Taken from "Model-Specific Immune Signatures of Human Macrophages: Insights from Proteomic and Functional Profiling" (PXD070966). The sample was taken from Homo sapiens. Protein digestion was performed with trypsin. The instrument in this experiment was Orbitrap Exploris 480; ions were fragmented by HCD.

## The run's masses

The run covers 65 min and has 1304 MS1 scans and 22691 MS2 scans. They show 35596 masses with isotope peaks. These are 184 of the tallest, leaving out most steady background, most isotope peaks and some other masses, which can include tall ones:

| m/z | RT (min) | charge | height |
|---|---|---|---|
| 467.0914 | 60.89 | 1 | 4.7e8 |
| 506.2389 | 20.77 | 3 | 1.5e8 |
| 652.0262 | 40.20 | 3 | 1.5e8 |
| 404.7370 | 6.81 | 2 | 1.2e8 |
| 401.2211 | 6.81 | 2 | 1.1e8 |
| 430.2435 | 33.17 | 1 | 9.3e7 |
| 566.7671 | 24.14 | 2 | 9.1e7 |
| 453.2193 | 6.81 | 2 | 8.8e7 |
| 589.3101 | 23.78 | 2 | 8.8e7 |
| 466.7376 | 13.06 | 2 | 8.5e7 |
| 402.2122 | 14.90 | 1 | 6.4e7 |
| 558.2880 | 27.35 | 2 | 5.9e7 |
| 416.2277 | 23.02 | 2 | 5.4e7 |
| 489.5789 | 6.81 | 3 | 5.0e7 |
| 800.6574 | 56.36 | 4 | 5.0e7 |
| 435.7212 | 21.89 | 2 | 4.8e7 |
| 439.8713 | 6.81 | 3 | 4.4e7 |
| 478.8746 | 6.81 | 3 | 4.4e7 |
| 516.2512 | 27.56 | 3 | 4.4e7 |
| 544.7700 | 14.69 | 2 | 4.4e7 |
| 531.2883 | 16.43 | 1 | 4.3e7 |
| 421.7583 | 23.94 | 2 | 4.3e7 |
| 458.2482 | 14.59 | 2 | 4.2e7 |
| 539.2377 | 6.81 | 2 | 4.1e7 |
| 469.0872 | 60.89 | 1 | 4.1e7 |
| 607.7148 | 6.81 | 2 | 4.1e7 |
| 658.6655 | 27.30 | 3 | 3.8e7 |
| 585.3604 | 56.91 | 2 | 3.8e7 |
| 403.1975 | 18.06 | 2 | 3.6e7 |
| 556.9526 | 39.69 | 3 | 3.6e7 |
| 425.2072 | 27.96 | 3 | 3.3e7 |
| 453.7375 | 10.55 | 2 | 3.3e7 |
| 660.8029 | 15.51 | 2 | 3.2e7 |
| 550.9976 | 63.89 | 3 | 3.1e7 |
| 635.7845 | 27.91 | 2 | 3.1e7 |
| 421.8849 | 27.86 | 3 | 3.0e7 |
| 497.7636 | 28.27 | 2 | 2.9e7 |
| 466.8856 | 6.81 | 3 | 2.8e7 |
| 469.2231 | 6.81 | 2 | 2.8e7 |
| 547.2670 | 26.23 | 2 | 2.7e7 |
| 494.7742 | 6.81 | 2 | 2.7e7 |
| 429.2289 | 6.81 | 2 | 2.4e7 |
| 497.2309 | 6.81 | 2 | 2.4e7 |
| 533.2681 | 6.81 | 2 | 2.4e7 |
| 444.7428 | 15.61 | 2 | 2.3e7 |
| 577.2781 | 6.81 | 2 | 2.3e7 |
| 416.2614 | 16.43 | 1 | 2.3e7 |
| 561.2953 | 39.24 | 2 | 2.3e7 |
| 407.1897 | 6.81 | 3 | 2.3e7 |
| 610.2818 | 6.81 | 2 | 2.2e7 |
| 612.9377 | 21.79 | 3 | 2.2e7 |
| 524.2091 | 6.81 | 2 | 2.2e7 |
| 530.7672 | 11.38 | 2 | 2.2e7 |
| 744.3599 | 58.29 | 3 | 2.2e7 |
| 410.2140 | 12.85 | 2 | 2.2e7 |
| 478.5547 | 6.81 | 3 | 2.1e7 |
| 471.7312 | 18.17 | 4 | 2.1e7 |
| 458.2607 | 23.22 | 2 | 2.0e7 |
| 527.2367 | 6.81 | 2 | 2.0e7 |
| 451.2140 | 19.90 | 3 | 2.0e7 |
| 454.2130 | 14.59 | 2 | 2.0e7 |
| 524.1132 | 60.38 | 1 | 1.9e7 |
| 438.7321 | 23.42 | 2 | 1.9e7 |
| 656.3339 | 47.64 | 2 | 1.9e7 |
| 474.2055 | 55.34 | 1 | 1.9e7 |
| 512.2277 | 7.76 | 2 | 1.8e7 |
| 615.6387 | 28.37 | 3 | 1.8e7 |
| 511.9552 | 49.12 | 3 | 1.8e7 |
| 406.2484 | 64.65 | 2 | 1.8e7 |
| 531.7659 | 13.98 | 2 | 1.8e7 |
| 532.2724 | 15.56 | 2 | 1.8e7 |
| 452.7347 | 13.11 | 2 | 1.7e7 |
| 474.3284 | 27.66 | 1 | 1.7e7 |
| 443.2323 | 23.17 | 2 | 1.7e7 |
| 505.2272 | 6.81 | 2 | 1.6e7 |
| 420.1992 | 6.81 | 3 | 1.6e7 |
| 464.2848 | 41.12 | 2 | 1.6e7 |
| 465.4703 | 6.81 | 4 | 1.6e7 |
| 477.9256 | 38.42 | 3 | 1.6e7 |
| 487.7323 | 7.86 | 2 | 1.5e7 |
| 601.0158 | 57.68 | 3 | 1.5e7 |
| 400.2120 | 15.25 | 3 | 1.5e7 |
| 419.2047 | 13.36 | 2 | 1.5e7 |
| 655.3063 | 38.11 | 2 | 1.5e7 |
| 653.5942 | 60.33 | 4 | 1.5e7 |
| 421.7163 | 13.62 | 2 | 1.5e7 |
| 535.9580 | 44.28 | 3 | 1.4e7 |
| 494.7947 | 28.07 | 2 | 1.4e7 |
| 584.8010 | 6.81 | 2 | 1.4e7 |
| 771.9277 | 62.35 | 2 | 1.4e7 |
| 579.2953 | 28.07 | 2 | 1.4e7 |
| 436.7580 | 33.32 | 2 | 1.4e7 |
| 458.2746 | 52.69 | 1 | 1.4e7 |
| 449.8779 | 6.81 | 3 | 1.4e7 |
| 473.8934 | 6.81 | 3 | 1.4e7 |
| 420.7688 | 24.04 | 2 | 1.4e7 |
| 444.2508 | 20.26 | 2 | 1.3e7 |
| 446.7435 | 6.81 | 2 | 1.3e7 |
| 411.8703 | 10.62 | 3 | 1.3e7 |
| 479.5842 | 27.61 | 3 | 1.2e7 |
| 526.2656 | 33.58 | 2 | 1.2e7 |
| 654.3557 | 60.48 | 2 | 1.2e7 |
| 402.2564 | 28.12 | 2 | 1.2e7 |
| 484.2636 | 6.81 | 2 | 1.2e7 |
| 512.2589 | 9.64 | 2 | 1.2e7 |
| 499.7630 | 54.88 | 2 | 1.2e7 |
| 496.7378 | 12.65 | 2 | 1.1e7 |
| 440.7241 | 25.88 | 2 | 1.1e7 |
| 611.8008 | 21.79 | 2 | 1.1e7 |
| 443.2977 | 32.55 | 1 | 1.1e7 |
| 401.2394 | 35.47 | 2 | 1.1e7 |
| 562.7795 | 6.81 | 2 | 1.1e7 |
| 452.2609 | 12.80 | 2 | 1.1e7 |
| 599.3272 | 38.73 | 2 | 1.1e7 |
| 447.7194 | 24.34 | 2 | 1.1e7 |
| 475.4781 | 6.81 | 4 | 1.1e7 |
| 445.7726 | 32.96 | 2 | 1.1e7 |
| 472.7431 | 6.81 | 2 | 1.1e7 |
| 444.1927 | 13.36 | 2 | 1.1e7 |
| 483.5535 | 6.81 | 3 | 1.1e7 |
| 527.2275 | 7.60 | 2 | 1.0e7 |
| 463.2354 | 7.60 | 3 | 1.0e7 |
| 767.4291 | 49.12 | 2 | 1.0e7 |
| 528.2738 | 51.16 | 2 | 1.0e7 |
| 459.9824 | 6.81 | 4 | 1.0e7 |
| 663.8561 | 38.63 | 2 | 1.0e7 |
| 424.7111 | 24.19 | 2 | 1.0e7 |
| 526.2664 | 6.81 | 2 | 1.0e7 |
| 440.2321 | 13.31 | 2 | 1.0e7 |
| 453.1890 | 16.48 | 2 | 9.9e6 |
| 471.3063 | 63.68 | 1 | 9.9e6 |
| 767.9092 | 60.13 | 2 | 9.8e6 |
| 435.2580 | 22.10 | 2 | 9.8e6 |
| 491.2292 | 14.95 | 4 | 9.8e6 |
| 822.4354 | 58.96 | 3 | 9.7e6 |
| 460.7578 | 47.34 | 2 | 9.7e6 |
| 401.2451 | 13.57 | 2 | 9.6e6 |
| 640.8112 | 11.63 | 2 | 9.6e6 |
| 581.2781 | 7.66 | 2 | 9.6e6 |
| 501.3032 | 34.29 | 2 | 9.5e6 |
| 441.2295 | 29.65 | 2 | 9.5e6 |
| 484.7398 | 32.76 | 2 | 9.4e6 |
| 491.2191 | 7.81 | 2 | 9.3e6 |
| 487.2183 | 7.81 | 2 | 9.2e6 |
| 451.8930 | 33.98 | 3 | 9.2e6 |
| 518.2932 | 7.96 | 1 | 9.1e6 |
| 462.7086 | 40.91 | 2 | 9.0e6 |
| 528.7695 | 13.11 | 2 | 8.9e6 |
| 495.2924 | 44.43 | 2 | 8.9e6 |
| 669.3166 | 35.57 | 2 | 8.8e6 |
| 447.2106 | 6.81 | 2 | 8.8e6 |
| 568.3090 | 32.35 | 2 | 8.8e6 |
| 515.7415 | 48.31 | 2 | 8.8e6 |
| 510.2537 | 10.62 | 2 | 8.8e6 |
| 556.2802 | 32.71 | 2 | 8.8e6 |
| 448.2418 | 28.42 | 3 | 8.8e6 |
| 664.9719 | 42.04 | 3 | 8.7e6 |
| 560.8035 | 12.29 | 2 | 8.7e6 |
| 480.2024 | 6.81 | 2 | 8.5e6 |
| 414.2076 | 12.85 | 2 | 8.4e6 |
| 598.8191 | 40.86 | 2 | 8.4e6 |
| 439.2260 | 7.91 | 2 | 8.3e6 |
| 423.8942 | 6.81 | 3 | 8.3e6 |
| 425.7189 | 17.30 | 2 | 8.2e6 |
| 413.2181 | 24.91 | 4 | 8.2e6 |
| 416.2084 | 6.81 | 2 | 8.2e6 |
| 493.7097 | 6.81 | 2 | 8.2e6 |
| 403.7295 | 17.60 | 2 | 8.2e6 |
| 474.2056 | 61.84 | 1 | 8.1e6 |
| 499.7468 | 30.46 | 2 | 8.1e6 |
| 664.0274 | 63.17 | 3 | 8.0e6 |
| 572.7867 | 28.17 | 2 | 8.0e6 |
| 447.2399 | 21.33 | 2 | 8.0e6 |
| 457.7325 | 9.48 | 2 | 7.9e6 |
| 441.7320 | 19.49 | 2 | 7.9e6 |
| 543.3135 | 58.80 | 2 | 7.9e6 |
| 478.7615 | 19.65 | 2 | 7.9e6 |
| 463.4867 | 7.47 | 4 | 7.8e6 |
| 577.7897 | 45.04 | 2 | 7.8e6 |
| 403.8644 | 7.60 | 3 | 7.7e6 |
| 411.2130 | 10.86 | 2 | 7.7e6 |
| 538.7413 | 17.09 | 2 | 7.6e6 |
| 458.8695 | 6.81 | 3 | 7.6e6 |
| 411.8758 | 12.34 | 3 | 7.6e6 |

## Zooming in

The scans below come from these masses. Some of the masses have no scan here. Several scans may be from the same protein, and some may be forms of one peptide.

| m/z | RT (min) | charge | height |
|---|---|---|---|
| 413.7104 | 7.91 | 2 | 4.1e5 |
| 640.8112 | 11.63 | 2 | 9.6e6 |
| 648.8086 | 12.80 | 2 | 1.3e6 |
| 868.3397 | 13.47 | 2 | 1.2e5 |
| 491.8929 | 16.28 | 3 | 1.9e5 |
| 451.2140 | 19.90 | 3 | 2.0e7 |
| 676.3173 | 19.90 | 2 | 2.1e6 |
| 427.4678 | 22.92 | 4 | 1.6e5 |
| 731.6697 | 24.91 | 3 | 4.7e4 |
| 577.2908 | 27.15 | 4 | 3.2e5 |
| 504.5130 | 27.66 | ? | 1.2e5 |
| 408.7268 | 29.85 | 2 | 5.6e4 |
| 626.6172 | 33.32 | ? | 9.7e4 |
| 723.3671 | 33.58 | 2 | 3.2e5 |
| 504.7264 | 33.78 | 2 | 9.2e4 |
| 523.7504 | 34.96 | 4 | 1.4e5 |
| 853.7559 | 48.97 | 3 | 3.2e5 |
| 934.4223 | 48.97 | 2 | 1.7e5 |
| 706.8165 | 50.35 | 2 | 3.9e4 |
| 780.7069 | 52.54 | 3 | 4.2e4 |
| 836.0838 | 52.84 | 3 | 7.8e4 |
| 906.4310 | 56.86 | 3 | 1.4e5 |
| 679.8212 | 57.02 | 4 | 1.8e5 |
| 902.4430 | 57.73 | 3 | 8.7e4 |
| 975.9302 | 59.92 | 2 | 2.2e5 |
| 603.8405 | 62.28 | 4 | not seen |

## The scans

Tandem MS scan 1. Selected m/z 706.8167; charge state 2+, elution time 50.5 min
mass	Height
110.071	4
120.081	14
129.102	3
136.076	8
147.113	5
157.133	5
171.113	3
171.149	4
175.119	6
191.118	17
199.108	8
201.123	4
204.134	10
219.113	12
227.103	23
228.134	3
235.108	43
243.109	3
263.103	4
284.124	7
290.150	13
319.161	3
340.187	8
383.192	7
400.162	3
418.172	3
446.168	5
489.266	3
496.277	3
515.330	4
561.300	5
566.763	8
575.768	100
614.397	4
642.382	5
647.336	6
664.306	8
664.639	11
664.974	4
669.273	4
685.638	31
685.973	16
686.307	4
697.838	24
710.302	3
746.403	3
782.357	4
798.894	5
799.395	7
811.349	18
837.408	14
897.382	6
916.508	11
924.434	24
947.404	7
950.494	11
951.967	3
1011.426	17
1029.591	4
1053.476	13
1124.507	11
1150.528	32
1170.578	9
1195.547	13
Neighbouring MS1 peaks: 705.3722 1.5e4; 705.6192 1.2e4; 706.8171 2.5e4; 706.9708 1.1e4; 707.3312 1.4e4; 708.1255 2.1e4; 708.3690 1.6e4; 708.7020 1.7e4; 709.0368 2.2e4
Proposed sequence: DFPELTM[+31.9898]EVDGK
Certainty: 0.90
Next best: none close
Protein: V-type proton ATPase catalytic subunit A (ATP6V1A, P38606)
Peak annotations:
  120.081 immonium F
  129.102 y1-H2O
  147.113 y1
  199.108 internal PE-CO
  204.134 y2
  227.103 internal PE
  235.108 a2
  263.103 b2
  319.161 y3
  340.187 internal PEL
  566.763 y10-H2O^2+
  575.768 y10^2+
  710.302 y6
  811.349 y7
  924.434 y8
  1053.476 y9
  1150.528 y10

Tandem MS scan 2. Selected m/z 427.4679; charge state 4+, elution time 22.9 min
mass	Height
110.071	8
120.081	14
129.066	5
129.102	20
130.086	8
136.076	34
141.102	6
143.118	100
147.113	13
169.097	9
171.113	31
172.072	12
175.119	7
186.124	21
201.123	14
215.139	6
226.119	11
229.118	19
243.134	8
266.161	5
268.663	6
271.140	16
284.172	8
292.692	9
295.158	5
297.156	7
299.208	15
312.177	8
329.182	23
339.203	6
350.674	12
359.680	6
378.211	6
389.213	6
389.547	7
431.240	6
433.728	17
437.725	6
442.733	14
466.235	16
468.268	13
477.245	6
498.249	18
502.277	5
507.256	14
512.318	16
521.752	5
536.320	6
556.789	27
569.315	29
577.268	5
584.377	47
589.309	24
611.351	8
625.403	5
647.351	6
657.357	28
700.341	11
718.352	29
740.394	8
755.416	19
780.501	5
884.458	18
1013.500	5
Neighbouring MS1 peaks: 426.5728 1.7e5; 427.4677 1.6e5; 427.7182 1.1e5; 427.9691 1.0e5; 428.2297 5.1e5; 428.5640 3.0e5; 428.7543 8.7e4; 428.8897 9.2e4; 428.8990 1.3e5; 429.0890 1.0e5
Proposed sequence: GLK[+57.0215]YQEGGVESAFHK
Certainty: 0.65
Next best: something unlisted, 0.35
Protein: Macrophage-capping protein (CAPG, P40121), if the peptide is right
Peak annotations:
  110.071 immonium H
  120.081 immonium F
  129.102 y1-H2O
  130.086 y1-NH3
  136.076 immonium Y
  143.118 a2
  147.113 y1
  171.113 b2
  266.161 y2-H2O
  284.172 y2
  295.158 y5^2+
  339.203 b3-NH3
  350.674 y6-H2O^2+
  359.680 y6^2+
  431.240 y3
  437.725 y8^2+
  466.235 y9^2+
  477.245 internal K[+57.0215]YQ
  502.277 y4
  521.752 y10-H2O^2+
  589.309 y5
  647.351 b5
  700.341 y6-H2O
  718.352 y6

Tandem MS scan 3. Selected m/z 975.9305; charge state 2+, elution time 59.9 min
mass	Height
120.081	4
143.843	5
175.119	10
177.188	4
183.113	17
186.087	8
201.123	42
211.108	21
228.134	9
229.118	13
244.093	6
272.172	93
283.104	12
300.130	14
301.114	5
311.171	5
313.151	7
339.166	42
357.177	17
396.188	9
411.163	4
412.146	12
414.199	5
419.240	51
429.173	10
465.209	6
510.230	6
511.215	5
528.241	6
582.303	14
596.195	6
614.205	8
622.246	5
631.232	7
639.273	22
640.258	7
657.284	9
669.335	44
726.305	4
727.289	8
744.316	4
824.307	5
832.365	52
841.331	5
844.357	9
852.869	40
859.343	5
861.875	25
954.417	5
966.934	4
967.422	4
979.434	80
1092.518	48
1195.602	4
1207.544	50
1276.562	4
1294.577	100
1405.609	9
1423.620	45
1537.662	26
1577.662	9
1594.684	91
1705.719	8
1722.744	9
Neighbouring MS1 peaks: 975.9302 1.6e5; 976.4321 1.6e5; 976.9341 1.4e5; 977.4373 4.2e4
Proposed sequence: EVQGNESDLFM[+31.9898]SYFPR
Certainty: 0.90
Next best: none close
Protein: Macrophage-capping protein (CAPG, P40121)
Peak annotations:
  120.081 immonium F
  175.119 y1
  186.087 internal QG
  201.123 a2
  211.108 b2-H2O
  228.134 internal VQ
  229.118 b2
  244.093 internal NE
  272.172 y2
  283.104 internal GNE-H2O
  300.130 internal QGN
  301.114 internal GNE
  339.166 b3-H2O
  357.177 b3
  396.188 b4-H2O
  414.199 b4
  419.240 y3
  429.173 internal QGNE
  510.230 b5-H2O
  511.215 b5-NH3
  528.241 b5
  582.303 y4
  639.273 b6-H2O
  640.258 b6-NH3
  657.284 b6
  669.335 y5
  726.305 b7-H2O
  727.289 b7-NH3
  744.316 b7
  832.365 y6
  841.331 b8-H2O
  852.869 y14-H2O^2+
  859.343 b8
  861.875 y14^2+
  954.417 b9-H2O
  967.422 precursor-NH3^2+
  979.434 y7
  1092.518 y8
  1207.544 y9
  1276.562 y10-H2O
  1294.577 y10
  1405.609 y11-H2O
  1423.620 y11
  1537.662 y12
  1577.662 y13-NH3
  1594.684 y13
  1705.719 y14-NH3
  1722.744 y14

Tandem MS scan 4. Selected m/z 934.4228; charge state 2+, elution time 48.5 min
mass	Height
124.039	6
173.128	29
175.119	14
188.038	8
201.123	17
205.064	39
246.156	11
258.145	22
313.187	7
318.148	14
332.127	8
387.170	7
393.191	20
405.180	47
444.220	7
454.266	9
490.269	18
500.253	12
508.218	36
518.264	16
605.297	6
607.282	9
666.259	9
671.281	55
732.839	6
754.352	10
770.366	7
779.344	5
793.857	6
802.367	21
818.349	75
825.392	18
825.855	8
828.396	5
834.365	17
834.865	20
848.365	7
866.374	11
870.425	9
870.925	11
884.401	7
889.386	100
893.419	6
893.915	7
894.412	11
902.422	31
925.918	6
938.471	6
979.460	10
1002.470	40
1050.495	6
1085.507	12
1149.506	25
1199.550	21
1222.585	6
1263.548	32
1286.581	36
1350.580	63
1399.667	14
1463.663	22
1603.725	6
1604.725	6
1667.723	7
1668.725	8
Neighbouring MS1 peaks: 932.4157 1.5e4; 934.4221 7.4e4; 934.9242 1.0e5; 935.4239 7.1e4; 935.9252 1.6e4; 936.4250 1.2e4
Proposed sequence: TVGMLSNM[+31.9898]IAFYDM[+15.9949]AR
Certainty: 0.55
Next best: TVGM[+31.9898]LSNMIAFYDM[+15.9949]AR, 0.35
Positional isomers that this scan does not fully resolve.
Protein: V-type proton ATPase catalytic subunit A (ATP6V1A, P38606)
Peak annotations, assuming the first:
  173.128 a2
  175.119 y1
  201.123 b2
  246.156 y2
  258.145 b3
  393.191 y3
  444.220 y4-CH4SO
  508.218 y4
  607.282 y5-CH4SO
  671.281 y5
  754.352 y6-CH4SO
  802.367 y14-CH4SO^2+
  818.349 y6
  825.392 y7-CH4SO
  825.855 y14-NH3^2+
  834.365 y14^2+
  834.865 y14^2+ isotope
  848.365 b8-H2O
  866.374 b8
  889.386 y7
  902.422 precursor-CH4SO^2+
  925.918 precursor-NH3^2+
  938.471 y8-CH4SO
  979.460 b9
  1002.470 y8
  1050.495 b10
  1603.725 y14-CH4SO
  1604.725 y14-CH4SO isotope
  1667.723 y14
  1668.725 y14 isotope

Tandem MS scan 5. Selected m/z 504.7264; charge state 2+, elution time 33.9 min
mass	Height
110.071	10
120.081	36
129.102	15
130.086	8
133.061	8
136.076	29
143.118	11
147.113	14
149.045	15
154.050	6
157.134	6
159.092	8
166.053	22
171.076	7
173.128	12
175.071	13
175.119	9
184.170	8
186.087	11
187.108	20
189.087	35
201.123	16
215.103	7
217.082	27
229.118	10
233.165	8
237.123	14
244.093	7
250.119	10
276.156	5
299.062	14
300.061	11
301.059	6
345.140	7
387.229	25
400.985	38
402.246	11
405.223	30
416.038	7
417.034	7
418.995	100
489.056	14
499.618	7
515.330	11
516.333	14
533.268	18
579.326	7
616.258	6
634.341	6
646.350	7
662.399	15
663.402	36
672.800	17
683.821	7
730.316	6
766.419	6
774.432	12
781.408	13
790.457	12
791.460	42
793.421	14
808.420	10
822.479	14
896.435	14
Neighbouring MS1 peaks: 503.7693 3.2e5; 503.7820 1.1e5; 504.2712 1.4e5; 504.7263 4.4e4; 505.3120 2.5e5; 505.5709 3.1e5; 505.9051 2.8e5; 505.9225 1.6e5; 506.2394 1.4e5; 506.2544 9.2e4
Proposed sequence: no reliable match

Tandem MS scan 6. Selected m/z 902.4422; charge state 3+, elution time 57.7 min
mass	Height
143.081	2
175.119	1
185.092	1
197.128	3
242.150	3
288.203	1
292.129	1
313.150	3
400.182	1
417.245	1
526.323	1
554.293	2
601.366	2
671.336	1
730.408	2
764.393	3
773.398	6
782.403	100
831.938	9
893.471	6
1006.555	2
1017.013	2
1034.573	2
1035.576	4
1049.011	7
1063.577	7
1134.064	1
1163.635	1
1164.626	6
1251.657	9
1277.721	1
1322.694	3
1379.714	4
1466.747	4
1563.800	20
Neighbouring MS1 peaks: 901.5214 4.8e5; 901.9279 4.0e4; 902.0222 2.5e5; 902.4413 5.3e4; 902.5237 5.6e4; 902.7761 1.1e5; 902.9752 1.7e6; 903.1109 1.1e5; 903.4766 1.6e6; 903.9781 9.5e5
Proposed sequence: YGAFGLPITVAHVDGQTHM[+15.9949]LFGSDR
Certainty: 0.60
Next best: something unlisted, 0.40
Protein: Glutathione S-transferase kappa 1 (GSTK1, Q9Y2Q3), if the peptide is right
Peak annotations:
  175.119 y1
  292.129 b3
  1017.013 y19-CH4SO^2+
  1049.011 y19^2+
  1134.064 y21^2+
Likely co-fragmented peptide: AAVPSGASTGIYEALELR (2+, m/z 902.98): b2 143.081, b3 242.150, y2 288.203, y3 417.245, b7 554.293, y5 601.366, y6 730.408, y7 893.471, y8 1006.555, y9 1063.577, y10 1164.626, y11 1251.657, y12 1322.694, y13 1379.714, y14 1466.747, y15 1563.800

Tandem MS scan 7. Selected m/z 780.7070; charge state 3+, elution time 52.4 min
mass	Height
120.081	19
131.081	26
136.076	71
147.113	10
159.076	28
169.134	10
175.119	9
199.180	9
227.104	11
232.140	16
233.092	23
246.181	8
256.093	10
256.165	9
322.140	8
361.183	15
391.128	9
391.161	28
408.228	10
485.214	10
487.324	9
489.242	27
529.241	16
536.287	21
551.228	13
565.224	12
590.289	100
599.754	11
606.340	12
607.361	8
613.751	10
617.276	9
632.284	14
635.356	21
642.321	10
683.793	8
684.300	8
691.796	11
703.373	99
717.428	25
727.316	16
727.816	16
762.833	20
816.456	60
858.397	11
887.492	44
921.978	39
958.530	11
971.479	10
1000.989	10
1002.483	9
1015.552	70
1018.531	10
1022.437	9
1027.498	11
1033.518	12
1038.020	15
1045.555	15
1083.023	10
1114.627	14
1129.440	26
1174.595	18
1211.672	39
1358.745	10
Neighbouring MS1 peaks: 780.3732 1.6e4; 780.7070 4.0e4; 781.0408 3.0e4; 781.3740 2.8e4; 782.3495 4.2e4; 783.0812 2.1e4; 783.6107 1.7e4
Proposed sequence: SAYC[+57.0215]P[+15.9949]YSHFPVGAALLTQEGR
Certainty: 0.40
Next best: SAYC[+57.0215]PYSH[+15.9949]FPVGAALLTQEGR, 0.30; something unlisted, 0.30
Positional isomers that this scan does not fully resolve.
Protein: Cytidine deaminase (CDA, P32320), if the peptide is right
Peak annotations, assuming the first:
  120.081 immonium F
  131.081 a2
  136.076 immonium Y
  159.076 b2
  175.119 y1
  232.140 y2
  256.165 internal AAL
  322.140 b3
  361.183 y3
  489.242 y4
  565.224 b9^2+
  590.289 y5
  606.340 y12^2+
  613.751 b10^2+
  691.796 b12^2+
  703.373 y6
  727.316 b13^2+
  727.816 b13^2+ isotope
  762.833 b14^2+
  816.456 y7
  887.492 y8
  958.530 y9
  1000.989 y18-H2O^2+
  1015.552 y10
  1114.627 y11
  1129.440 b9
  1211.672 y12
  1358.745 y13

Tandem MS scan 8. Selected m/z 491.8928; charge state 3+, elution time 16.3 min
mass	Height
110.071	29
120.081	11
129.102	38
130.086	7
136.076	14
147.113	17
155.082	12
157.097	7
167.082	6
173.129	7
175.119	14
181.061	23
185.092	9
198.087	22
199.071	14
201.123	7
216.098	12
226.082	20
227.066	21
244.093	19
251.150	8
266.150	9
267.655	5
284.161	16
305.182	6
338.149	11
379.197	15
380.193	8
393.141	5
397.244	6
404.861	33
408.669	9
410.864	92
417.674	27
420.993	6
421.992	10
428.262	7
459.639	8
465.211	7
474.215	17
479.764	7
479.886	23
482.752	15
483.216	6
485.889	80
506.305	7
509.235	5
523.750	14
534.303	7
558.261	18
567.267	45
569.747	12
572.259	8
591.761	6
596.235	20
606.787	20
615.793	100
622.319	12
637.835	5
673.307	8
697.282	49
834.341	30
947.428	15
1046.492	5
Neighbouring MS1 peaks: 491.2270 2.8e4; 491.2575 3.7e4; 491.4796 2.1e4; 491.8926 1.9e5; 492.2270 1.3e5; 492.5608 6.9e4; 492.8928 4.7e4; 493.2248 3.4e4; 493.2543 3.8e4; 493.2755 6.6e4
Proposed sequence: QDPSVLHTEEM[+31.9898]R
Certainty: 0.90
Next best: none close
Protein: Hsc70-interacting protein (ST13, P50502) (or a close relative)
Peak annotations:
  110.071 immonium H
  157.097 internal PS-CO
  167.082 internal PS-H2O
  175.119 y1
  185.092 internal PS
  216.098 a2
  226.082 b2-H2O
  227.066 b2-NH3
  244.093 b2
  251.150 internal LH
  266.150 internal PSV-H2O
  284.161 internal PSV
  338.149 y2
  380.193 b7-H2O^2+
  397.244 internal PSVL
  408.669 y6-H2O^2+
  410.864 y10^3+
  417.674 y6^2+
  465.211 y7-H2O^2+
  474.215 y7^2+
  485.889 precursor-H2O^3+
  509.235 b5-H2O
  523.750 y8^2+
  534.303 internal PSVLH
  558.261 y9-H2O^2+
  567.267 y9^2+
  596.235 y4
  606.787 y10-H2O^2+
  615.793 y10^2+
  622.319 b6-H2O
  673.307 y11^2+
  697.282 y5
  834.341 y6
  947.428 y7
  1046.492 y8

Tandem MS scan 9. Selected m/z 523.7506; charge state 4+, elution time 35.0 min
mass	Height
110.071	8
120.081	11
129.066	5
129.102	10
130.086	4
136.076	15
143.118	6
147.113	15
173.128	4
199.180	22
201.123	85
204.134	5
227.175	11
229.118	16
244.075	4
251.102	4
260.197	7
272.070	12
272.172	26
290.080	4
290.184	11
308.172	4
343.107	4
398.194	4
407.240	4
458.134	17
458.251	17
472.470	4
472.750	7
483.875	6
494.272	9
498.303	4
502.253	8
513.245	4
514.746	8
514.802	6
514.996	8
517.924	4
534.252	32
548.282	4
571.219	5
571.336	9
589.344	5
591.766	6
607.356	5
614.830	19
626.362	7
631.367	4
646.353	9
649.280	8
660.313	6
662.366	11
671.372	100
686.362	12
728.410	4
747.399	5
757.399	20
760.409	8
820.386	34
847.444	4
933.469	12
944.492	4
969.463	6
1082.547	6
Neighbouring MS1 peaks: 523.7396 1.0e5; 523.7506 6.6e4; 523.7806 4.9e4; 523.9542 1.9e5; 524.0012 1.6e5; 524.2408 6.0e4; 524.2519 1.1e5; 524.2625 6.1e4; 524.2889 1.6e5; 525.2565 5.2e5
Proposed sequence: GLHVSLSTDDPM[+15.9949]QFHYTK
Certainty: 0.99
Next best: none close
Protein: AMP deaminase 3 (AMPD3, Q01432)
Peak annotations:
  110.071 immonium H
  120.081 immonium F
  129.102 y1-H2O
  130.086 y1-NH3
  136.076 immonium Y
  143.118 a2
  147.113 y1
  308.172 b3
  407.240 b4
  494.272 b5
  502.253 y8-CH4SO^2+
  513.245 b10^2+
  534.252 y8^2+
  548.282 y4
  589.344 b6-H2O
  591.766 y9^2+
  607.356 b6
  649.280 y10^2+
Likely co-fragmented peptide: DIIRQPSEEEIIK (3+, m/z 523.95): b2 229.118, y2 260.197, b4 498.303, b5 626.362, y5 631.367, y6 760.409, y7 847.444, y8 944.492

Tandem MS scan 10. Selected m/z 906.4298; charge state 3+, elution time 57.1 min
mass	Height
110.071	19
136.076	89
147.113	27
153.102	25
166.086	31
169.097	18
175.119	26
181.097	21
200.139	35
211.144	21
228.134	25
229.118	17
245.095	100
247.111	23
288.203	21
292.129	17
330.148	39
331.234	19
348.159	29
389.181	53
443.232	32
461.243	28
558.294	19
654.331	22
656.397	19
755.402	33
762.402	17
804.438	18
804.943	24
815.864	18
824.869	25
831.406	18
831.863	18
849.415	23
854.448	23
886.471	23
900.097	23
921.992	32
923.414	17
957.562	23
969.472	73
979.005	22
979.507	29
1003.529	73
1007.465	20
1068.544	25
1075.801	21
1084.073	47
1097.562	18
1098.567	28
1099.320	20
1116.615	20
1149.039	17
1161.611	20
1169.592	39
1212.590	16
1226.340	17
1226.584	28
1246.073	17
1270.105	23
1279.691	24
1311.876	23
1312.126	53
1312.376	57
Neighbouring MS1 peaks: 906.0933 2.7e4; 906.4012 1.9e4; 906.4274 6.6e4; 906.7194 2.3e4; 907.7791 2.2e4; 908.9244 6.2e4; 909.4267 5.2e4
Proposed sequence: QVFDGLHM[+15.9949]DPYDLTVDSLDVHAGR isolated at M+1
Certainty: 0.80
Next best: something unlisted, 0.20
Protein: AMP deaminase 3 (AMPD3, Q01432), if the peptide is right
Peak annotations:
  110.071 immonium H
  136.076 immonium Y
  175.119 y1
  200.139 a2
  228.134 b2
  654.331 y6
  815.864 b14-H2O^2+
  824.869 b14^2+
  854.448 y8
  900.097 precursor-H2O^3+
  969.472 y9
  1068.544 y10
  1169.592 y11

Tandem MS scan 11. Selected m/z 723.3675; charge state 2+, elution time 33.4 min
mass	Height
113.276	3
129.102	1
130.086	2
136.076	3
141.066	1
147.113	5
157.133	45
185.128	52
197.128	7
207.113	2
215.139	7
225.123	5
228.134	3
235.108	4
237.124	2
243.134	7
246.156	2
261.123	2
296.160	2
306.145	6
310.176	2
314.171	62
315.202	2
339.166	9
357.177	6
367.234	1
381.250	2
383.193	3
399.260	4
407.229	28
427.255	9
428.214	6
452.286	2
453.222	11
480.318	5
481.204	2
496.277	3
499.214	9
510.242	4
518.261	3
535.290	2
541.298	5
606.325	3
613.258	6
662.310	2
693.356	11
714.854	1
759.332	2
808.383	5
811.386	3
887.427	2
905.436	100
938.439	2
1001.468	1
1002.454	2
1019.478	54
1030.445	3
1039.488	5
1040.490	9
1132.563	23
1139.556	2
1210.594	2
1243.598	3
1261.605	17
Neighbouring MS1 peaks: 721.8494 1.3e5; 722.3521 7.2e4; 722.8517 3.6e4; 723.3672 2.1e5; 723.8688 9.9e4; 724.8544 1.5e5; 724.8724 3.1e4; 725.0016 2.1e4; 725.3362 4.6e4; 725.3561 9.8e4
Proposed sequence: AIEINPDSAQPYK
Certainty: 0.99
Next best: none close
Protein: Hsc70-interacting protein (ST13, P50502) (or a close relative)
Peak annotations:
  129.102 y1-H2O
  130.086 y1-NH3
  136.076 immonium Y
  147.113 y1
  157.133 a2
  185.128 b2
  215.139 internal IE-CO
  225.123 internal IE-H2O
  228.134 internal IN
  243.134 internal IE
  261.123 internal PY
  296.160 b3-H2O
  310.176 y2
  314.171 b3
  339.166 internal EIN-H2O
  357.177 internal EIN
  399.260 a4
  407.229 y3
  427.255 b4
  453.222 y8^2+
  499.214 internal PDSAQ
  510.242 y9^2+
  518.261 y4-NH3
  535.290 y4
  541.298 b5
  606.325 y5
  693.356 y6
  714.854 precursor-NH3^2+
  808.383 y7
  887.427 y8-H2O
  905.436 y8
  1001.468 y9-H2O
  1002.454 y9-NH3
  1019.478 y9
  1132.563 y10
  1243.598 y11-H2O
  1261.605 y11

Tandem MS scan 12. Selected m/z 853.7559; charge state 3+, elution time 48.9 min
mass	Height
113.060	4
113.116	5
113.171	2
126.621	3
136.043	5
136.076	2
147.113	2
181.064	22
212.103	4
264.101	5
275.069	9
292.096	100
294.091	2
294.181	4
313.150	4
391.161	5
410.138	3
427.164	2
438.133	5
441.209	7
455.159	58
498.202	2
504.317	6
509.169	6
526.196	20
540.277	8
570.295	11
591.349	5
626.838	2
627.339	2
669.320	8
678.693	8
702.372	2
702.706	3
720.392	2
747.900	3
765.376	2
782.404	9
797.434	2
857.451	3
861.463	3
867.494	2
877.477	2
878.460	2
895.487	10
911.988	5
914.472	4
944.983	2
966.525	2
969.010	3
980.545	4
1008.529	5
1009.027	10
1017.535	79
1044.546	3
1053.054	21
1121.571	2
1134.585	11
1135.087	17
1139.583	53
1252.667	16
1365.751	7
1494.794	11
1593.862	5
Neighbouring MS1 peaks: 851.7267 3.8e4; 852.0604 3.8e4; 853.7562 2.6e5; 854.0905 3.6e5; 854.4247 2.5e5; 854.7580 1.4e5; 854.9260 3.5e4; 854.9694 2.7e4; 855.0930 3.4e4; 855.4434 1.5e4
Proposed sequence: M[+31.9898]QYAPNTQVEILPQGHESPIFK
Certainty: 0.85
Next best: something unlisted, 0.15
Protein: Macrophage-capping protein (CAPG, P40121)
Peak annotations:
  136.043 a1
  136.076 immonium Y
  147.113 y1
  212.103 internal PN
  264.101 a2
  275.069 b2-NH3
  292.096 b2
  294.181 y2
  313.150 internal PNT
  427.164 a3
  438.133 b3-NH3
  441.209 internal PNTQ
  455.159 b3
  498.202 a4
  504.317 y4
  509.169 b4-NH3
  526.196 b4
  540.277 internal PNTQV
  570.295 y10^2+
  591.349 y5
  626.838 y11^2+
  627.339 y11^2+ isotope
  669.320 internal PNTQVE
  702.372 y19^3+
  702.706 y19^3+ isotope
  720.392 y6
  747.900 y13^2+
  797.434 y14^2+
  857.451 y7
  861.463 y15^2+
  911.988 y16^2+
  914.472 y8
  969.010 y17^2+
  1008.529 y18-H2O^2+
  1009.027 y18-NH3^2+
  1017.535 y18^2+
  1044.546 y19-NH3^2+
  1053.054 y19^2+
  1121.571 y10-H2O
  1134.585 y20^2+
  1135.087 y20^2+ isotope
  1139.583 y10
  1252.667 y11
  1365.751 y12
  1494.794 y13
  1593.862 y14

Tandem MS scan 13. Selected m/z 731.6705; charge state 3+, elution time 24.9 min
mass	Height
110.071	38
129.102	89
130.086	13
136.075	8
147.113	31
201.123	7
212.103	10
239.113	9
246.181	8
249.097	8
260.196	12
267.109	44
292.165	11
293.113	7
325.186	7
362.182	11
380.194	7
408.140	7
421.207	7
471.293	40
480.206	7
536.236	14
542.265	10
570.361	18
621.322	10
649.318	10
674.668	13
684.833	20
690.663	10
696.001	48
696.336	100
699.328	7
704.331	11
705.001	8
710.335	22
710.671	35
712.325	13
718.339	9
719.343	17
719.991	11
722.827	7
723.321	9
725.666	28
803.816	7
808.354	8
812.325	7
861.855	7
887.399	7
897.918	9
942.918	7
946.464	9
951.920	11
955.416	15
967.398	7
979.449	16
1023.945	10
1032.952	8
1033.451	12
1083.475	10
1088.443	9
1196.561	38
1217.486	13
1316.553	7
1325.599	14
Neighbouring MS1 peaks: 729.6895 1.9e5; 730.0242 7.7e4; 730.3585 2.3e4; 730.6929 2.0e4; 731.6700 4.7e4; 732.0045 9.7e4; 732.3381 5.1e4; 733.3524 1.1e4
Proposed sequence: KYEDIC[+57.0215]P[+15.9949]STHNM[+15.9949]DVPNIK
Certainty: 0.65
Next best: something unlisted, 0.35
Protein: Eukaryotic translation initiation factor 5A-1 (EIF5A, P63241) (or a close relative), if the peptide is right
Peak annotations:
  110.071 immonium H
  129.102 y1-H2O
  130.086 y1-NH3
  136.075 immonium Y
  147.113 y1
  260.196 y2
  292.165 b2
  325.186 internal PNI
  408.140 internal YED
  421.207 b3
  471.293 y4
  536.236 b4
  542.265 y9^2+
  570.361 y5
  621.322 a5
  649.318 b5
  710.335 precursor-CH4SO^3+
  710.671 precursor-CH4SO^3+ isotope
  725.666 precursor-H2O^3+
  803.816 b13-NH3^2+
  812.325 b13^2+
  861.855 b14^2+
  946.464 y8
  967.398 b16^2+
  1023.945 b17^2+
  1032.952 y17^2+
  1033.451 y17^2+ isotope

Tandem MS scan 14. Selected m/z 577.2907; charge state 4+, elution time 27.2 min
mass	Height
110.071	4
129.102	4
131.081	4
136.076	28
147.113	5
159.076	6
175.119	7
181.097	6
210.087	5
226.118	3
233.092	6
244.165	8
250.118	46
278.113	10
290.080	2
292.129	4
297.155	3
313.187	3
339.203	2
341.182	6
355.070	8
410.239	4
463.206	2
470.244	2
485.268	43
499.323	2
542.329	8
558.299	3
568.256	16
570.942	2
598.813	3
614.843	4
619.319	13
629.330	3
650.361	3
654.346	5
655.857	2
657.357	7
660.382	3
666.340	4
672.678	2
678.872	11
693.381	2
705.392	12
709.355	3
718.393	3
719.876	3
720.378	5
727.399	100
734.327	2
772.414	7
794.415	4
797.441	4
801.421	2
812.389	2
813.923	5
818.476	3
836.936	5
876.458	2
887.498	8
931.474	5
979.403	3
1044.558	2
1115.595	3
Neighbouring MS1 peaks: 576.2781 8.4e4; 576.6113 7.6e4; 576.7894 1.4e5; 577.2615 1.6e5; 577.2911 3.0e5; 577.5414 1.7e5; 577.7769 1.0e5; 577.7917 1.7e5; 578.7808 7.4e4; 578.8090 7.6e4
Proposed sequence: YQEGGVESAFHK[+57.0215]TSTGAPAAIK
Certainty: 0.30
Next best: YQEGGVESAFH[+57.0215]KTSTGAPAAIK, 0.05; something unlisted, 0.65
Positional isomers that this scan does not fully resolve.
Protein: Macrophage-capping protein (CAPG, P40121), if the peptide is right
Peak annotations, assuming the first:
  110.071 immonium H
  129.102 y1-H2O
  136.076 immonium Y
  147.113 y1
  292.129 b2
  499.323 y5
  558.299 y16^3+
  629.330 y19^3+
  693.381 y13^2+
  772.414 y15^2+
  836.936 y16^2+

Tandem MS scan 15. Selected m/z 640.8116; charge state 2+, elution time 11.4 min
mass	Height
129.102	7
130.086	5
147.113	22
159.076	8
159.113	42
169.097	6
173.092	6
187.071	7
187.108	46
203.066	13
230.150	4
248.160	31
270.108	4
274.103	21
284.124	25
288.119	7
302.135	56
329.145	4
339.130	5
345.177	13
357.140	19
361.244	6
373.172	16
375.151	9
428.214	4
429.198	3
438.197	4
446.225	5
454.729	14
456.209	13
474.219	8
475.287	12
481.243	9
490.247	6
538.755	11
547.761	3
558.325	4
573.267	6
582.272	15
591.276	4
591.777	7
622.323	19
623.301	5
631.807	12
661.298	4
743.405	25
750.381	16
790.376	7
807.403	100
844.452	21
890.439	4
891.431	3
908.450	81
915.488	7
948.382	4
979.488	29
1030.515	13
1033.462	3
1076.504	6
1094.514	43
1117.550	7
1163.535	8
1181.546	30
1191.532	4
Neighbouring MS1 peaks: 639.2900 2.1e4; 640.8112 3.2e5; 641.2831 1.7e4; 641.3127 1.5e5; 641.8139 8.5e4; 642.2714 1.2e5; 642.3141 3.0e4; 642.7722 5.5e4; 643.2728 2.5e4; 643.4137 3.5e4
Proposed sequence: VSDATGQM[+15.9949]NLTK
Certainty: 0.99
Next best: none close
Protein: Macrophage-capping protein (CAPG, P40121)
Peak annotations:
  129.102 y1-H2O
  130.086 y1-NH3
  147.113 y1
  159.076 internal TG
  159.113 a2
  169.097 b2-H2O
  173.092 internal AT
  187.071 internal DA
  187.108 b2
  203.066 internal SD
  230.150 y2-H2O
  248.160 y2
  270.108 internal DAT-H2O
  274.103 internal SDA
  284.124 b3-H2O
  288.119 internal DAT
  302.135 b3
  345.177 a4
  361.244 y3
  373.172 b4
  375.151 internal SDAT
  446.225 a5
  454.729 y8^2+
  456.209 b5-H2O
  474.219 b5
  475.287 y4
  481.243 y9-H2O^2+
  490.247 y9^2+
  538.755 y10-H2O^2+
  547.761 y10^2+
  558.325 y5-CH4SO
  582.272 y11-H2O^2+
  591.276 y11^2+
  622.323 y5
  631.807 precursor-H2O^2+
  743.405 y7-CH4SO
  750.381 y6
  790.376 y7-NH3
  807.403 y7
  844.452 y8-CH4SO
  890.439 y8-H2O
  891.431 y8-NH3
  908.450 y8
  915.488 y9-CH4SO
  979.488 y9
  1030.515 y10-CH4SO
  1033.462 b10
  1076.504 y10-H2O
  1094.514 y10
  1117.550 y11-CH4SO
  1163.535 y11-H2O
  1181.546 y11

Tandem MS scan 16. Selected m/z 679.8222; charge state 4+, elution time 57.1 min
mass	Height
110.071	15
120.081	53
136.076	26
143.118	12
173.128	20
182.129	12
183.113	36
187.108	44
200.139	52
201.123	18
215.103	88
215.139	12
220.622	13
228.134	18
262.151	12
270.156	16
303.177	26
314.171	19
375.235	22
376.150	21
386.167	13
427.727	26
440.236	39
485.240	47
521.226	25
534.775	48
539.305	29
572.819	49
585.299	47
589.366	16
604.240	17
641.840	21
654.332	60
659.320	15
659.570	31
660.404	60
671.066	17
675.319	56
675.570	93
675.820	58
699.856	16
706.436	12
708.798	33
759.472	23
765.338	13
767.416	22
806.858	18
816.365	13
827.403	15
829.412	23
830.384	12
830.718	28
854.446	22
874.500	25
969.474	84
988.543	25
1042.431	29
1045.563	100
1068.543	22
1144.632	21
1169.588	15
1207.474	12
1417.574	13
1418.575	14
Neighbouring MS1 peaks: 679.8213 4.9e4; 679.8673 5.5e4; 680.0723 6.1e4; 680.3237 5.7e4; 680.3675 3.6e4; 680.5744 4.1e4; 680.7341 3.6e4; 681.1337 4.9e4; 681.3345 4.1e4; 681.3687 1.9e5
Proposed sequence: QVFDGLHM[+15.9949]DPYDLTVDSLDVHAGR
Certainty: 0.99
Next best: none close
Protein: AMP deaminase 3 (AMPD3, Q01432)
Peak annotations:
  110.071 immonium H
  120.081 immonium F
  136.076 immonium Y
  173.128 internal TV-CO
  183.113 internal TV-H2O
  200.139 a2
  201.123 internal TV
  215.139 internal LT
  220.622 y4^2+
  228.134 b2
  270.156 y5^2+
  303.177 y3
  376.150 internal DPY
  427.727 y8^2+
  440.236 y4
  485.240 y9^2+
  521.226 b9-H2O^2+
  534.775 y10^2+
  539.305 y5
  585.299 y11^2+
  641.840 y12^2+
  654.332 y6
  675.319 precursor-H2O^4+
  675.570 precursor-NH3^4+
  675.820 precursor-NH3^4+ isotope
  708.798 b12-H2O^2+
  765.338 b13-H2O^2+
  767.416 y7
  829.412 y15^2+
  830.384 y22^3+
  830.718 y22^3+ isotope
  854.446 y8
  969.474 y9
  1042.431 b9-NH3
  1068.543 y10
  1169.588 y11
  1417.574 b12-NH3
  1418.575 b12-NH3 isotope
Likely co-fragmented peptide: DVVGNDVATILSR (2+, m/z 679.87): b2 215.103, y2 262.151, b3 314.171, y3 375.235, y5 589.366, y6 660.404, y7 759.472, y8 874.500, y9 988.543, y10 1045.563, y11 1144.632

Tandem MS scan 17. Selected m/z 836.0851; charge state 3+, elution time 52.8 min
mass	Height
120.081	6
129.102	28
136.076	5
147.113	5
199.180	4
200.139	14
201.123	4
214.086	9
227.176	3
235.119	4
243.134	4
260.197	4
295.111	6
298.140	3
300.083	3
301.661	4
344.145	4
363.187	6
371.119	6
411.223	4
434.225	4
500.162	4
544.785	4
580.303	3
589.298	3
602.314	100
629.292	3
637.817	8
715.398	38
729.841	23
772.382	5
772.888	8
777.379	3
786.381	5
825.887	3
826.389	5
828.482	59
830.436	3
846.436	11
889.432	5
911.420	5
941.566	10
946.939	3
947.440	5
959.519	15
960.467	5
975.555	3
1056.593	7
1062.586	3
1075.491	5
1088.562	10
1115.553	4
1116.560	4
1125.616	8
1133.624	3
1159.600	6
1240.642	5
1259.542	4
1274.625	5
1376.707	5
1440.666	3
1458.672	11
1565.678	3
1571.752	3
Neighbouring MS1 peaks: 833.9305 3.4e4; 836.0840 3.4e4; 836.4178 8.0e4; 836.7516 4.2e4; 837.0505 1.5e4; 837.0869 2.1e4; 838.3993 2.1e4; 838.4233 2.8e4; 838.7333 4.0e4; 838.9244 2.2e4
Proposed sequence: no reliable match

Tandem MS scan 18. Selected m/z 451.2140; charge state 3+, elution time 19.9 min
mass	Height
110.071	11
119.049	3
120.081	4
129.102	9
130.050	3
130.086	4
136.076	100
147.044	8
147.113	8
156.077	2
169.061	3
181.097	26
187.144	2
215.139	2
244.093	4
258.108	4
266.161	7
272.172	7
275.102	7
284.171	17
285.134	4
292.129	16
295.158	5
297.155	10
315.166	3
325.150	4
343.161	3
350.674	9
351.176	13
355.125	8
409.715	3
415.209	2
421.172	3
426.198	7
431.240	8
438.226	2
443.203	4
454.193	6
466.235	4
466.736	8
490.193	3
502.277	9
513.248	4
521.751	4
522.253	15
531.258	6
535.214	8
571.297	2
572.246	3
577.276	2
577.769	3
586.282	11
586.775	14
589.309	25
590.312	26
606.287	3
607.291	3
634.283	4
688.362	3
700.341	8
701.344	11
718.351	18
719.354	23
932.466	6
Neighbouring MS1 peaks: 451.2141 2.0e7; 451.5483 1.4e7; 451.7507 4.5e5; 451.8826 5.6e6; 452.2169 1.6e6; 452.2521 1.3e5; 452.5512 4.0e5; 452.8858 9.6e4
Proposed sequence: YQEGGVESAFHK
Certainty: 0.99
Next best: none close
Protein: Macrophage-capping protein (CAPG, P40121)
Peak annotations:
  110.071 immonium H
  120.081 immonium F
  129.102 y1-H2O
  130.086 y1-NH3
  136.076 immonium Y
  147.113 y1
  244.093 internal EGG
  258.108 internal QE
  266.161 y2-H2O
  275.102 b2-NH3
  284.171 y2
  285.134 internal FH
  292.129 b2
  295.158 y5^2+
  343.161 internal EGGV
  350.674 y6-H2O^2+
  421.172 b3
  431.240 y3
  443.203 internal SAFH
  466.235 y9^2+
  502.277 y4
  521.751 y10-H2O^2+
  535.214 b5
  571.297 y5-H2O
  589.309 y5
  606.287 a6
  634.283 b6
  700.341 y6-H2O
  718.351 y6

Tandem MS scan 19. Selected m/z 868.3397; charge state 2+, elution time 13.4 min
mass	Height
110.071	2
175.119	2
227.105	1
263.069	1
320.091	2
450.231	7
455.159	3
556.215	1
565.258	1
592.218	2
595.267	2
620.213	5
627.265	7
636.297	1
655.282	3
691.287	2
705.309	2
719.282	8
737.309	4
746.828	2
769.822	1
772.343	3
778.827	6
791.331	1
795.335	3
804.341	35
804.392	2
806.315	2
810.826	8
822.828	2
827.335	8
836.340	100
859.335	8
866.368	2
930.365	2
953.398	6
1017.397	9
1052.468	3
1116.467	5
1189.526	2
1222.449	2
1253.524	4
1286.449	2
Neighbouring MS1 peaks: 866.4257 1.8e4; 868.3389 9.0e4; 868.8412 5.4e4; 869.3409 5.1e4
Proposed sequence: DM[+15.9949]GYHVSM[+31.9898]MADSTSR
Certainty: 0.50
Next best: DM[+15.9949]GYHVSMM[+31.9898]ADSTSR, 0.40
Positional isomers that this scan does not fully resolve.
Protein: V-type proton ATPase catalytic subunit A (ATP6V1A, P38606)
Peak annotations, assuming the first:
  110.071 immonium H
  175.119 y1
  263.069 b2
  320.091 b3
  450.231 y4
  556.215 b5-CH4SO
  565.258 y5
  592.218 a5
  620.213 b5
  627.265 y11^2+
  636.297 y6
  655.282 b6-CH4SO
  691.287 a6
  719.282 b6
  737.309 y13^2+
  778.827 y14-CH4SO^2+
  806.315 b7
  810.826 y14^2+
  836.340 precursor-CH4SO^2+
  859.335 precursor-H2O^2+
  930.365 y8
  1017.397 y9
  1116.467 y10
  1222.449 b11-CH4SO
  1253.524 y11
  1286.449 b11

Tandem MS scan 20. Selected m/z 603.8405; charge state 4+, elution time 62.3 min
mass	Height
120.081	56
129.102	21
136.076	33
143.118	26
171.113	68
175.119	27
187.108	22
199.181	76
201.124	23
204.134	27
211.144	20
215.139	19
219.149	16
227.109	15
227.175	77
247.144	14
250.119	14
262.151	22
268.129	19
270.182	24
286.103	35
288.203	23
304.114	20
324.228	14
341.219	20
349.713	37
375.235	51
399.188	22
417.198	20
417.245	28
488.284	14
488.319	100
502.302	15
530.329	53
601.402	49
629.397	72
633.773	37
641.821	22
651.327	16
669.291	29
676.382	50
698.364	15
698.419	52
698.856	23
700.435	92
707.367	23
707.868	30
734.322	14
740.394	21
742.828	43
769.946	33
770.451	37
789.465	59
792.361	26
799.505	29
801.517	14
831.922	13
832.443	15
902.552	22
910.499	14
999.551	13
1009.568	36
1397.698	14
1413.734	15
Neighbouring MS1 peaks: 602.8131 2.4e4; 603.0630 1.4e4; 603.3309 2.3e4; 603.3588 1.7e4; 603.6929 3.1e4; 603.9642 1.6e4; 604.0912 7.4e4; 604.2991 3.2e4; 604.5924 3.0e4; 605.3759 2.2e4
Proposed sequence: QWLDLHLHQEIPTSLLILSR
Certainty: 0.90
Next best: none close
Protein: Mitochondrial proton/calcium exchanger protein (LETM1, O95202)
Peak annotations:
  175.119 y1
  262.151 y2
  375.235 y3
  488.319 y4
  601.402 y5
  641.821 b10-H2O^2+
  698.364 b11-H2O^2+
  698.856 b11-NH3^2+
  707.367 b11^2+
  707.868 b11^2+ isotope
  801.517 y7
  1413.734 b11

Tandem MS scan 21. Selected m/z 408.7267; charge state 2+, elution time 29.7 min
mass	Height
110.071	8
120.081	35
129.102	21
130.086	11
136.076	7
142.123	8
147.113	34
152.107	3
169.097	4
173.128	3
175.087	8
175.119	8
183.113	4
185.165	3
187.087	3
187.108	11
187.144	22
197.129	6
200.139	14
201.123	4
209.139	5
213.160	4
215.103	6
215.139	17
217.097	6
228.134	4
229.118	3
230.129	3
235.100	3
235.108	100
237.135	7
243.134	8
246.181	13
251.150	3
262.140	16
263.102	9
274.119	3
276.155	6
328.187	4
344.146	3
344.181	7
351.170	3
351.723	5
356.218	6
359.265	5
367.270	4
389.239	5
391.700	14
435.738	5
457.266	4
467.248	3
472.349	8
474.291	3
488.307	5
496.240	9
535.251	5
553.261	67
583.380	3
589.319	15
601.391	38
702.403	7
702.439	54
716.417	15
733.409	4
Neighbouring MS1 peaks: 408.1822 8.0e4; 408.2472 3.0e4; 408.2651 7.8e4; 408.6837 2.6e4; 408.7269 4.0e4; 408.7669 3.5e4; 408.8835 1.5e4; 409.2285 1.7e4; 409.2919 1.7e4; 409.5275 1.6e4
Proposed sequence: NLDDLVK
Certainty: 0.50
Next best: NIDDLVK, 0.50
Leucine and isoleucine cannot be told apart here.
Protein: Mitochondrial proton/calcium exchanger protein (LETM1, O95202) (or a close relative)
Peak annotations, assuming the first:
  129.102 y1-H2O
  130.086 y1-NH3
  147.113 y1
  200.139 a2
  228.134 b2
  246.181 y2
  328.187 internal DLV
  344.146 internal LDD
  359.265 y3
  457.266 y4-NH3
  474.291 y4
  553.261 b5-H2O
  589.319 y5
  702.403 y6
Likely co-fragmented peptide: LTELLVK (2+, m/z 408.27): b2 215.139, b3 344.181, y4 472.349, y5 601.391, y6 702.439

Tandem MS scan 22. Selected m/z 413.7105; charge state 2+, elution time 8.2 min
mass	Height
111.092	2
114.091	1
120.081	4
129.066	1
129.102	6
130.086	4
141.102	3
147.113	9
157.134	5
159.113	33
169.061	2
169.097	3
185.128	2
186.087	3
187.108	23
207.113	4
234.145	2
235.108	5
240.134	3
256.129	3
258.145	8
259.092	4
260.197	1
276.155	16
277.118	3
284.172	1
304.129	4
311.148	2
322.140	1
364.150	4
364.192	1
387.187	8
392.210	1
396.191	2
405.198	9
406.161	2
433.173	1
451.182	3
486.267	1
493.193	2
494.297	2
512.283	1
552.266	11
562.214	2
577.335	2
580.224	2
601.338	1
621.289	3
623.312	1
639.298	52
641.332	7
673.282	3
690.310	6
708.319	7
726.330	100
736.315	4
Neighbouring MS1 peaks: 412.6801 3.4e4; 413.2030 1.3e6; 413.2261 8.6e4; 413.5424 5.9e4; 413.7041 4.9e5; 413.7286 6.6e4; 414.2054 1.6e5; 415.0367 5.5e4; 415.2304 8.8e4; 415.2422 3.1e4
Proposed sequence: GQM[+15.9949]AYIK
Certainty: 0.90
Next best: none close
Protein: Adaptin ear-binding coat-associated protein 2 (NECAP2, Q9NVZ3)
Peak annotations:
  129.102 y1-H2O
  130.086 y1-NH3
  147.113 y1
  169.061 b2-NH3
  186.087 b2
  260.197 y2
  405.198 precursor-NH3^2+
  494.297 y4
  577.335 y5-CH4SO
  641.332 y5

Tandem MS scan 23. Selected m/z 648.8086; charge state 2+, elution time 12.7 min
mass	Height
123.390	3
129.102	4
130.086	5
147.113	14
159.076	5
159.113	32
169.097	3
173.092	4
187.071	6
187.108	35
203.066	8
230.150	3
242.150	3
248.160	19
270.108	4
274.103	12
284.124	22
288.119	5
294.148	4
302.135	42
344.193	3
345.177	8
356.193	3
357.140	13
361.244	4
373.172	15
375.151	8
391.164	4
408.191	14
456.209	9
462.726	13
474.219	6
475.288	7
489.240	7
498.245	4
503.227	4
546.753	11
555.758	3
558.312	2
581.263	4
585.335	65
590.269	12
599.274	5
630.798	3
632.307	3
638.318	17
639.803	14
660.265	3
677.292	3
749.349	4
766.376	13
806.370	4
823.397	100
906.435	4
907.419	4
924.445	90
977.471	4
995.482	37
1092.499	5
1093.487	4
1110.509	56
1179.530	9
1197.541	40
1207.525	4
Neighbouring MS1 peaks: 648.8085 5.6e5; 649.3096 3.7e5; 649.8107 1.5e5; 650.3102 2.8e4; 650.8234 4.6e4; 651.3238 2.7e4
Compared with scan 15, the neutral mass is about 15.99 Da heavier. Shared peaks include that scan's b2, b3, b4, b5, y1, y2, y3 and y4. Shifted by that mass, divided by the ion's charge: that scan's y5 to 638.318, y6 to 766.376, y7 to 823.397, y8 to 924.445, y8^2+ to 462.726.
Proposed sequence: VSDATGQM[+31.9898]NLTK
Certainty: 0.90
Next best: none close
Protein: Macrophage-capping protein (CAPG, P40121)
Peak annotations:
  129.102 y1-H2O
  130.086 y1-NH3
  147.113 y1
  159.076 internal TG
  159.113 a2
  169.097 b2-H2O
  173.092 internal AT
  187.071 internal DA
  187.108 b2
  203.066 internal SD
  230.150 y2-H2O
  248.160 y2
  270.108 internal DAT-H2O
  274.103 internal SDA
  284.124 b3-H2O
  288.119 internal DAT
  302.135 b3
  345.177 a4
  361.244 y3
  373.172 b4
  375.151 internal SDAT
  391.164 internal M[+31.9898]NL
  456.209 b5-H2O
  462.726 y8^2+
  474.219 b5
  475.288 y4
  489.240 y9-H2O^2+
  498.245 y9^2+
  546.753 y10-H2O^2+
  555.758 y10^2+
  590.269 y11-H2O^2+
  599.274 y11^2+
  638.318 y5
  639.803 precursor-H2O^2+
  749.349 y6-NH3
  766.376 y6
  806.370 y7-NH3
  823.397 y7
  906.435 y8-H2O
  907.419 y8-NH3
  924.445 y8
  977.471 y9-H2O
  995.482 y9
  1092.499 y10-H2O
  1093.487 y10-NH3
  1110.509 y10
  1179.530 y11-H2O
  1197.541 y11

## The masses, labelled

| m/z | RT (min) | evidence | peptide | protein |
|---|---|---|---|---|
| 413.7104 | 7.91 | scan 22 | GQM[+15.9949]AYIK | NECAP2 |
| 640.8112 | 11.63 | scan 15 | VSDATGQM[+15.9949]NLTK | CAPG |
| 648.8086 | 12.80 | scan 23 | VSDATGQM[+31.9898]NLTK | CAPG |
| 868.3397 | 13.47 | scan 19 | DM[+15.9949]GYHVSM[+31.9898]MADSTSR (site uncertain) | ATP6V1A |
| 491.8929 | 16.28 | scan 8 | QDPSVLHTEEM[+31.9898]R | ST13 (or a close relative) |
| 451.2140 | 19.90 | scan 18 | YQEGGVESAFHK | CAPG |
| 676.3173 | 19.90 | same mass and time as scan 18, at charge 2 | YQEGGVESAFHK | CAPG |
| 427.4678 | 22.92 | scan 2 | GLK[+57.0215]YQEGGVESAFHK (uncertain) | CAPG, if the peptide is right |
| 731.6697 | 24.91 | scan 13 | KYEDIC[+57.0215]P[+15.9949]STHNM[+15.9949]DVPNIK (uncertain) | EIF5A (or a close relative), if the peptide is right |
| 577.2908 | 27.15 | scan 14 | YQEGGVESAFHK[+57.0215]TSTGAPAAIK (only a guess) | CAPG, if the peptide is right |
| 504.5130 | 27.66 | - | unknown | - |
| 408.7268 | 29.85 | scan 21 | NLDDLVK (I or L uncertain) | LETM1 (or a close relative) |
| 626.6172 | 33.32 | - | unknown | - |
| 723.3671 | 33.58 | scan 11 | AIEINPDSAQPYK | ST13 (or a close relative) |
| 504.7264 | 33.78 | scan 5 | unknown | - |
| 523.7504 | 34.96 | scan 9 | GLHVSLSTDDPM[+15.9949]QFHYTK | AMPD3 |
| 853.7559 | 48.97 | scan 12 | M[+31.9898]QYAPNTQVEILPQGHESPIFK | CAPG |
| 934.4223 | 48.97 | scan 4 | TVGMLSNM[+31.9898]IAFYDM[+15.9949]AR (site uncertain) | ATP6V1A |
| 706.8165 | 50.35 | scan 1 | DFPELTM[+31.9898]EVDGK | ATP6V1A |
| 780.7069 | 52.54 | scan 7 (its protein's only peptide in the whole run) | SAYC[+57.0215]P[+15.9949]YSHFPVGAALLTQEGR (only a guess) | CDA, if the peptide is right (rests on one peptide) |
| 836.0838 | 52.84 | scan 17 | unknown | - |
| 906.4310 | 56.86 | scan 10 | QVFDGLHM[+15.9949]DPYDLTVDSLDVHAGR isolated at M+1 (uncertain) | AMPD3, if the peptide is right |
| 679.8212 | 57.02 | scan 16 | QVFDGLHM[+15.9949]DPYDLTVDSLDVHAGR | AMPD3 |
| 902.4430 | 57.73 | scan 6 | YGAFGLPITVAHVDGQTHM[+15.9949]LFGSDR (uncertain) | GSTK1, if the peptide is right |
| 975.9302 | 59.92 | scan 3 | EVQGNESDLFM[+31.9898]SYFPR | CAPG |
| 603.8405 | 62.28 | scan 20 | QWLDLHLHQEIPTSLLILSR | LETM1 |

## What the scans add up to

- Scans 1, 4 and 19: 3 peptides of V-type proton ATPase catalytic subunit A (ATP6V1A, P38606). These scans cover residues 290-301, 339-353 and 537-552 of its 617 residues.
- Scans 3, 12, 15, 18 and 23: 4 peptides of Macrophage-capping protein (CAPG, P40121). These scans cover residues 97-112, 116-127, 254-265 and 320-341 of its 348 residues. Scans 2 and 14 may belong here too.
- Scans 8 and 11: 2 peptides of Hsc70-interacting protein (ST13, P50502). These scans cover residues 18-29 and 174-186 of its 369 residues. Each could also come from a close relative.
- Scans 9 and 16: 2 peptides of AMP deaminase 3 (AMPD3, Q01432). These scans cover residues 357-380 and 655-672 of its 767 residues. Scan 10 may belong here too.
- Scans 20 and 21: 2 peptides of Mitochondrial proton/calcium exchanger protein (LETM1, O95202). These scans cover residues 400-419 and 684-690 of its 739 residues. 1 of the peptides could also come from a close relative.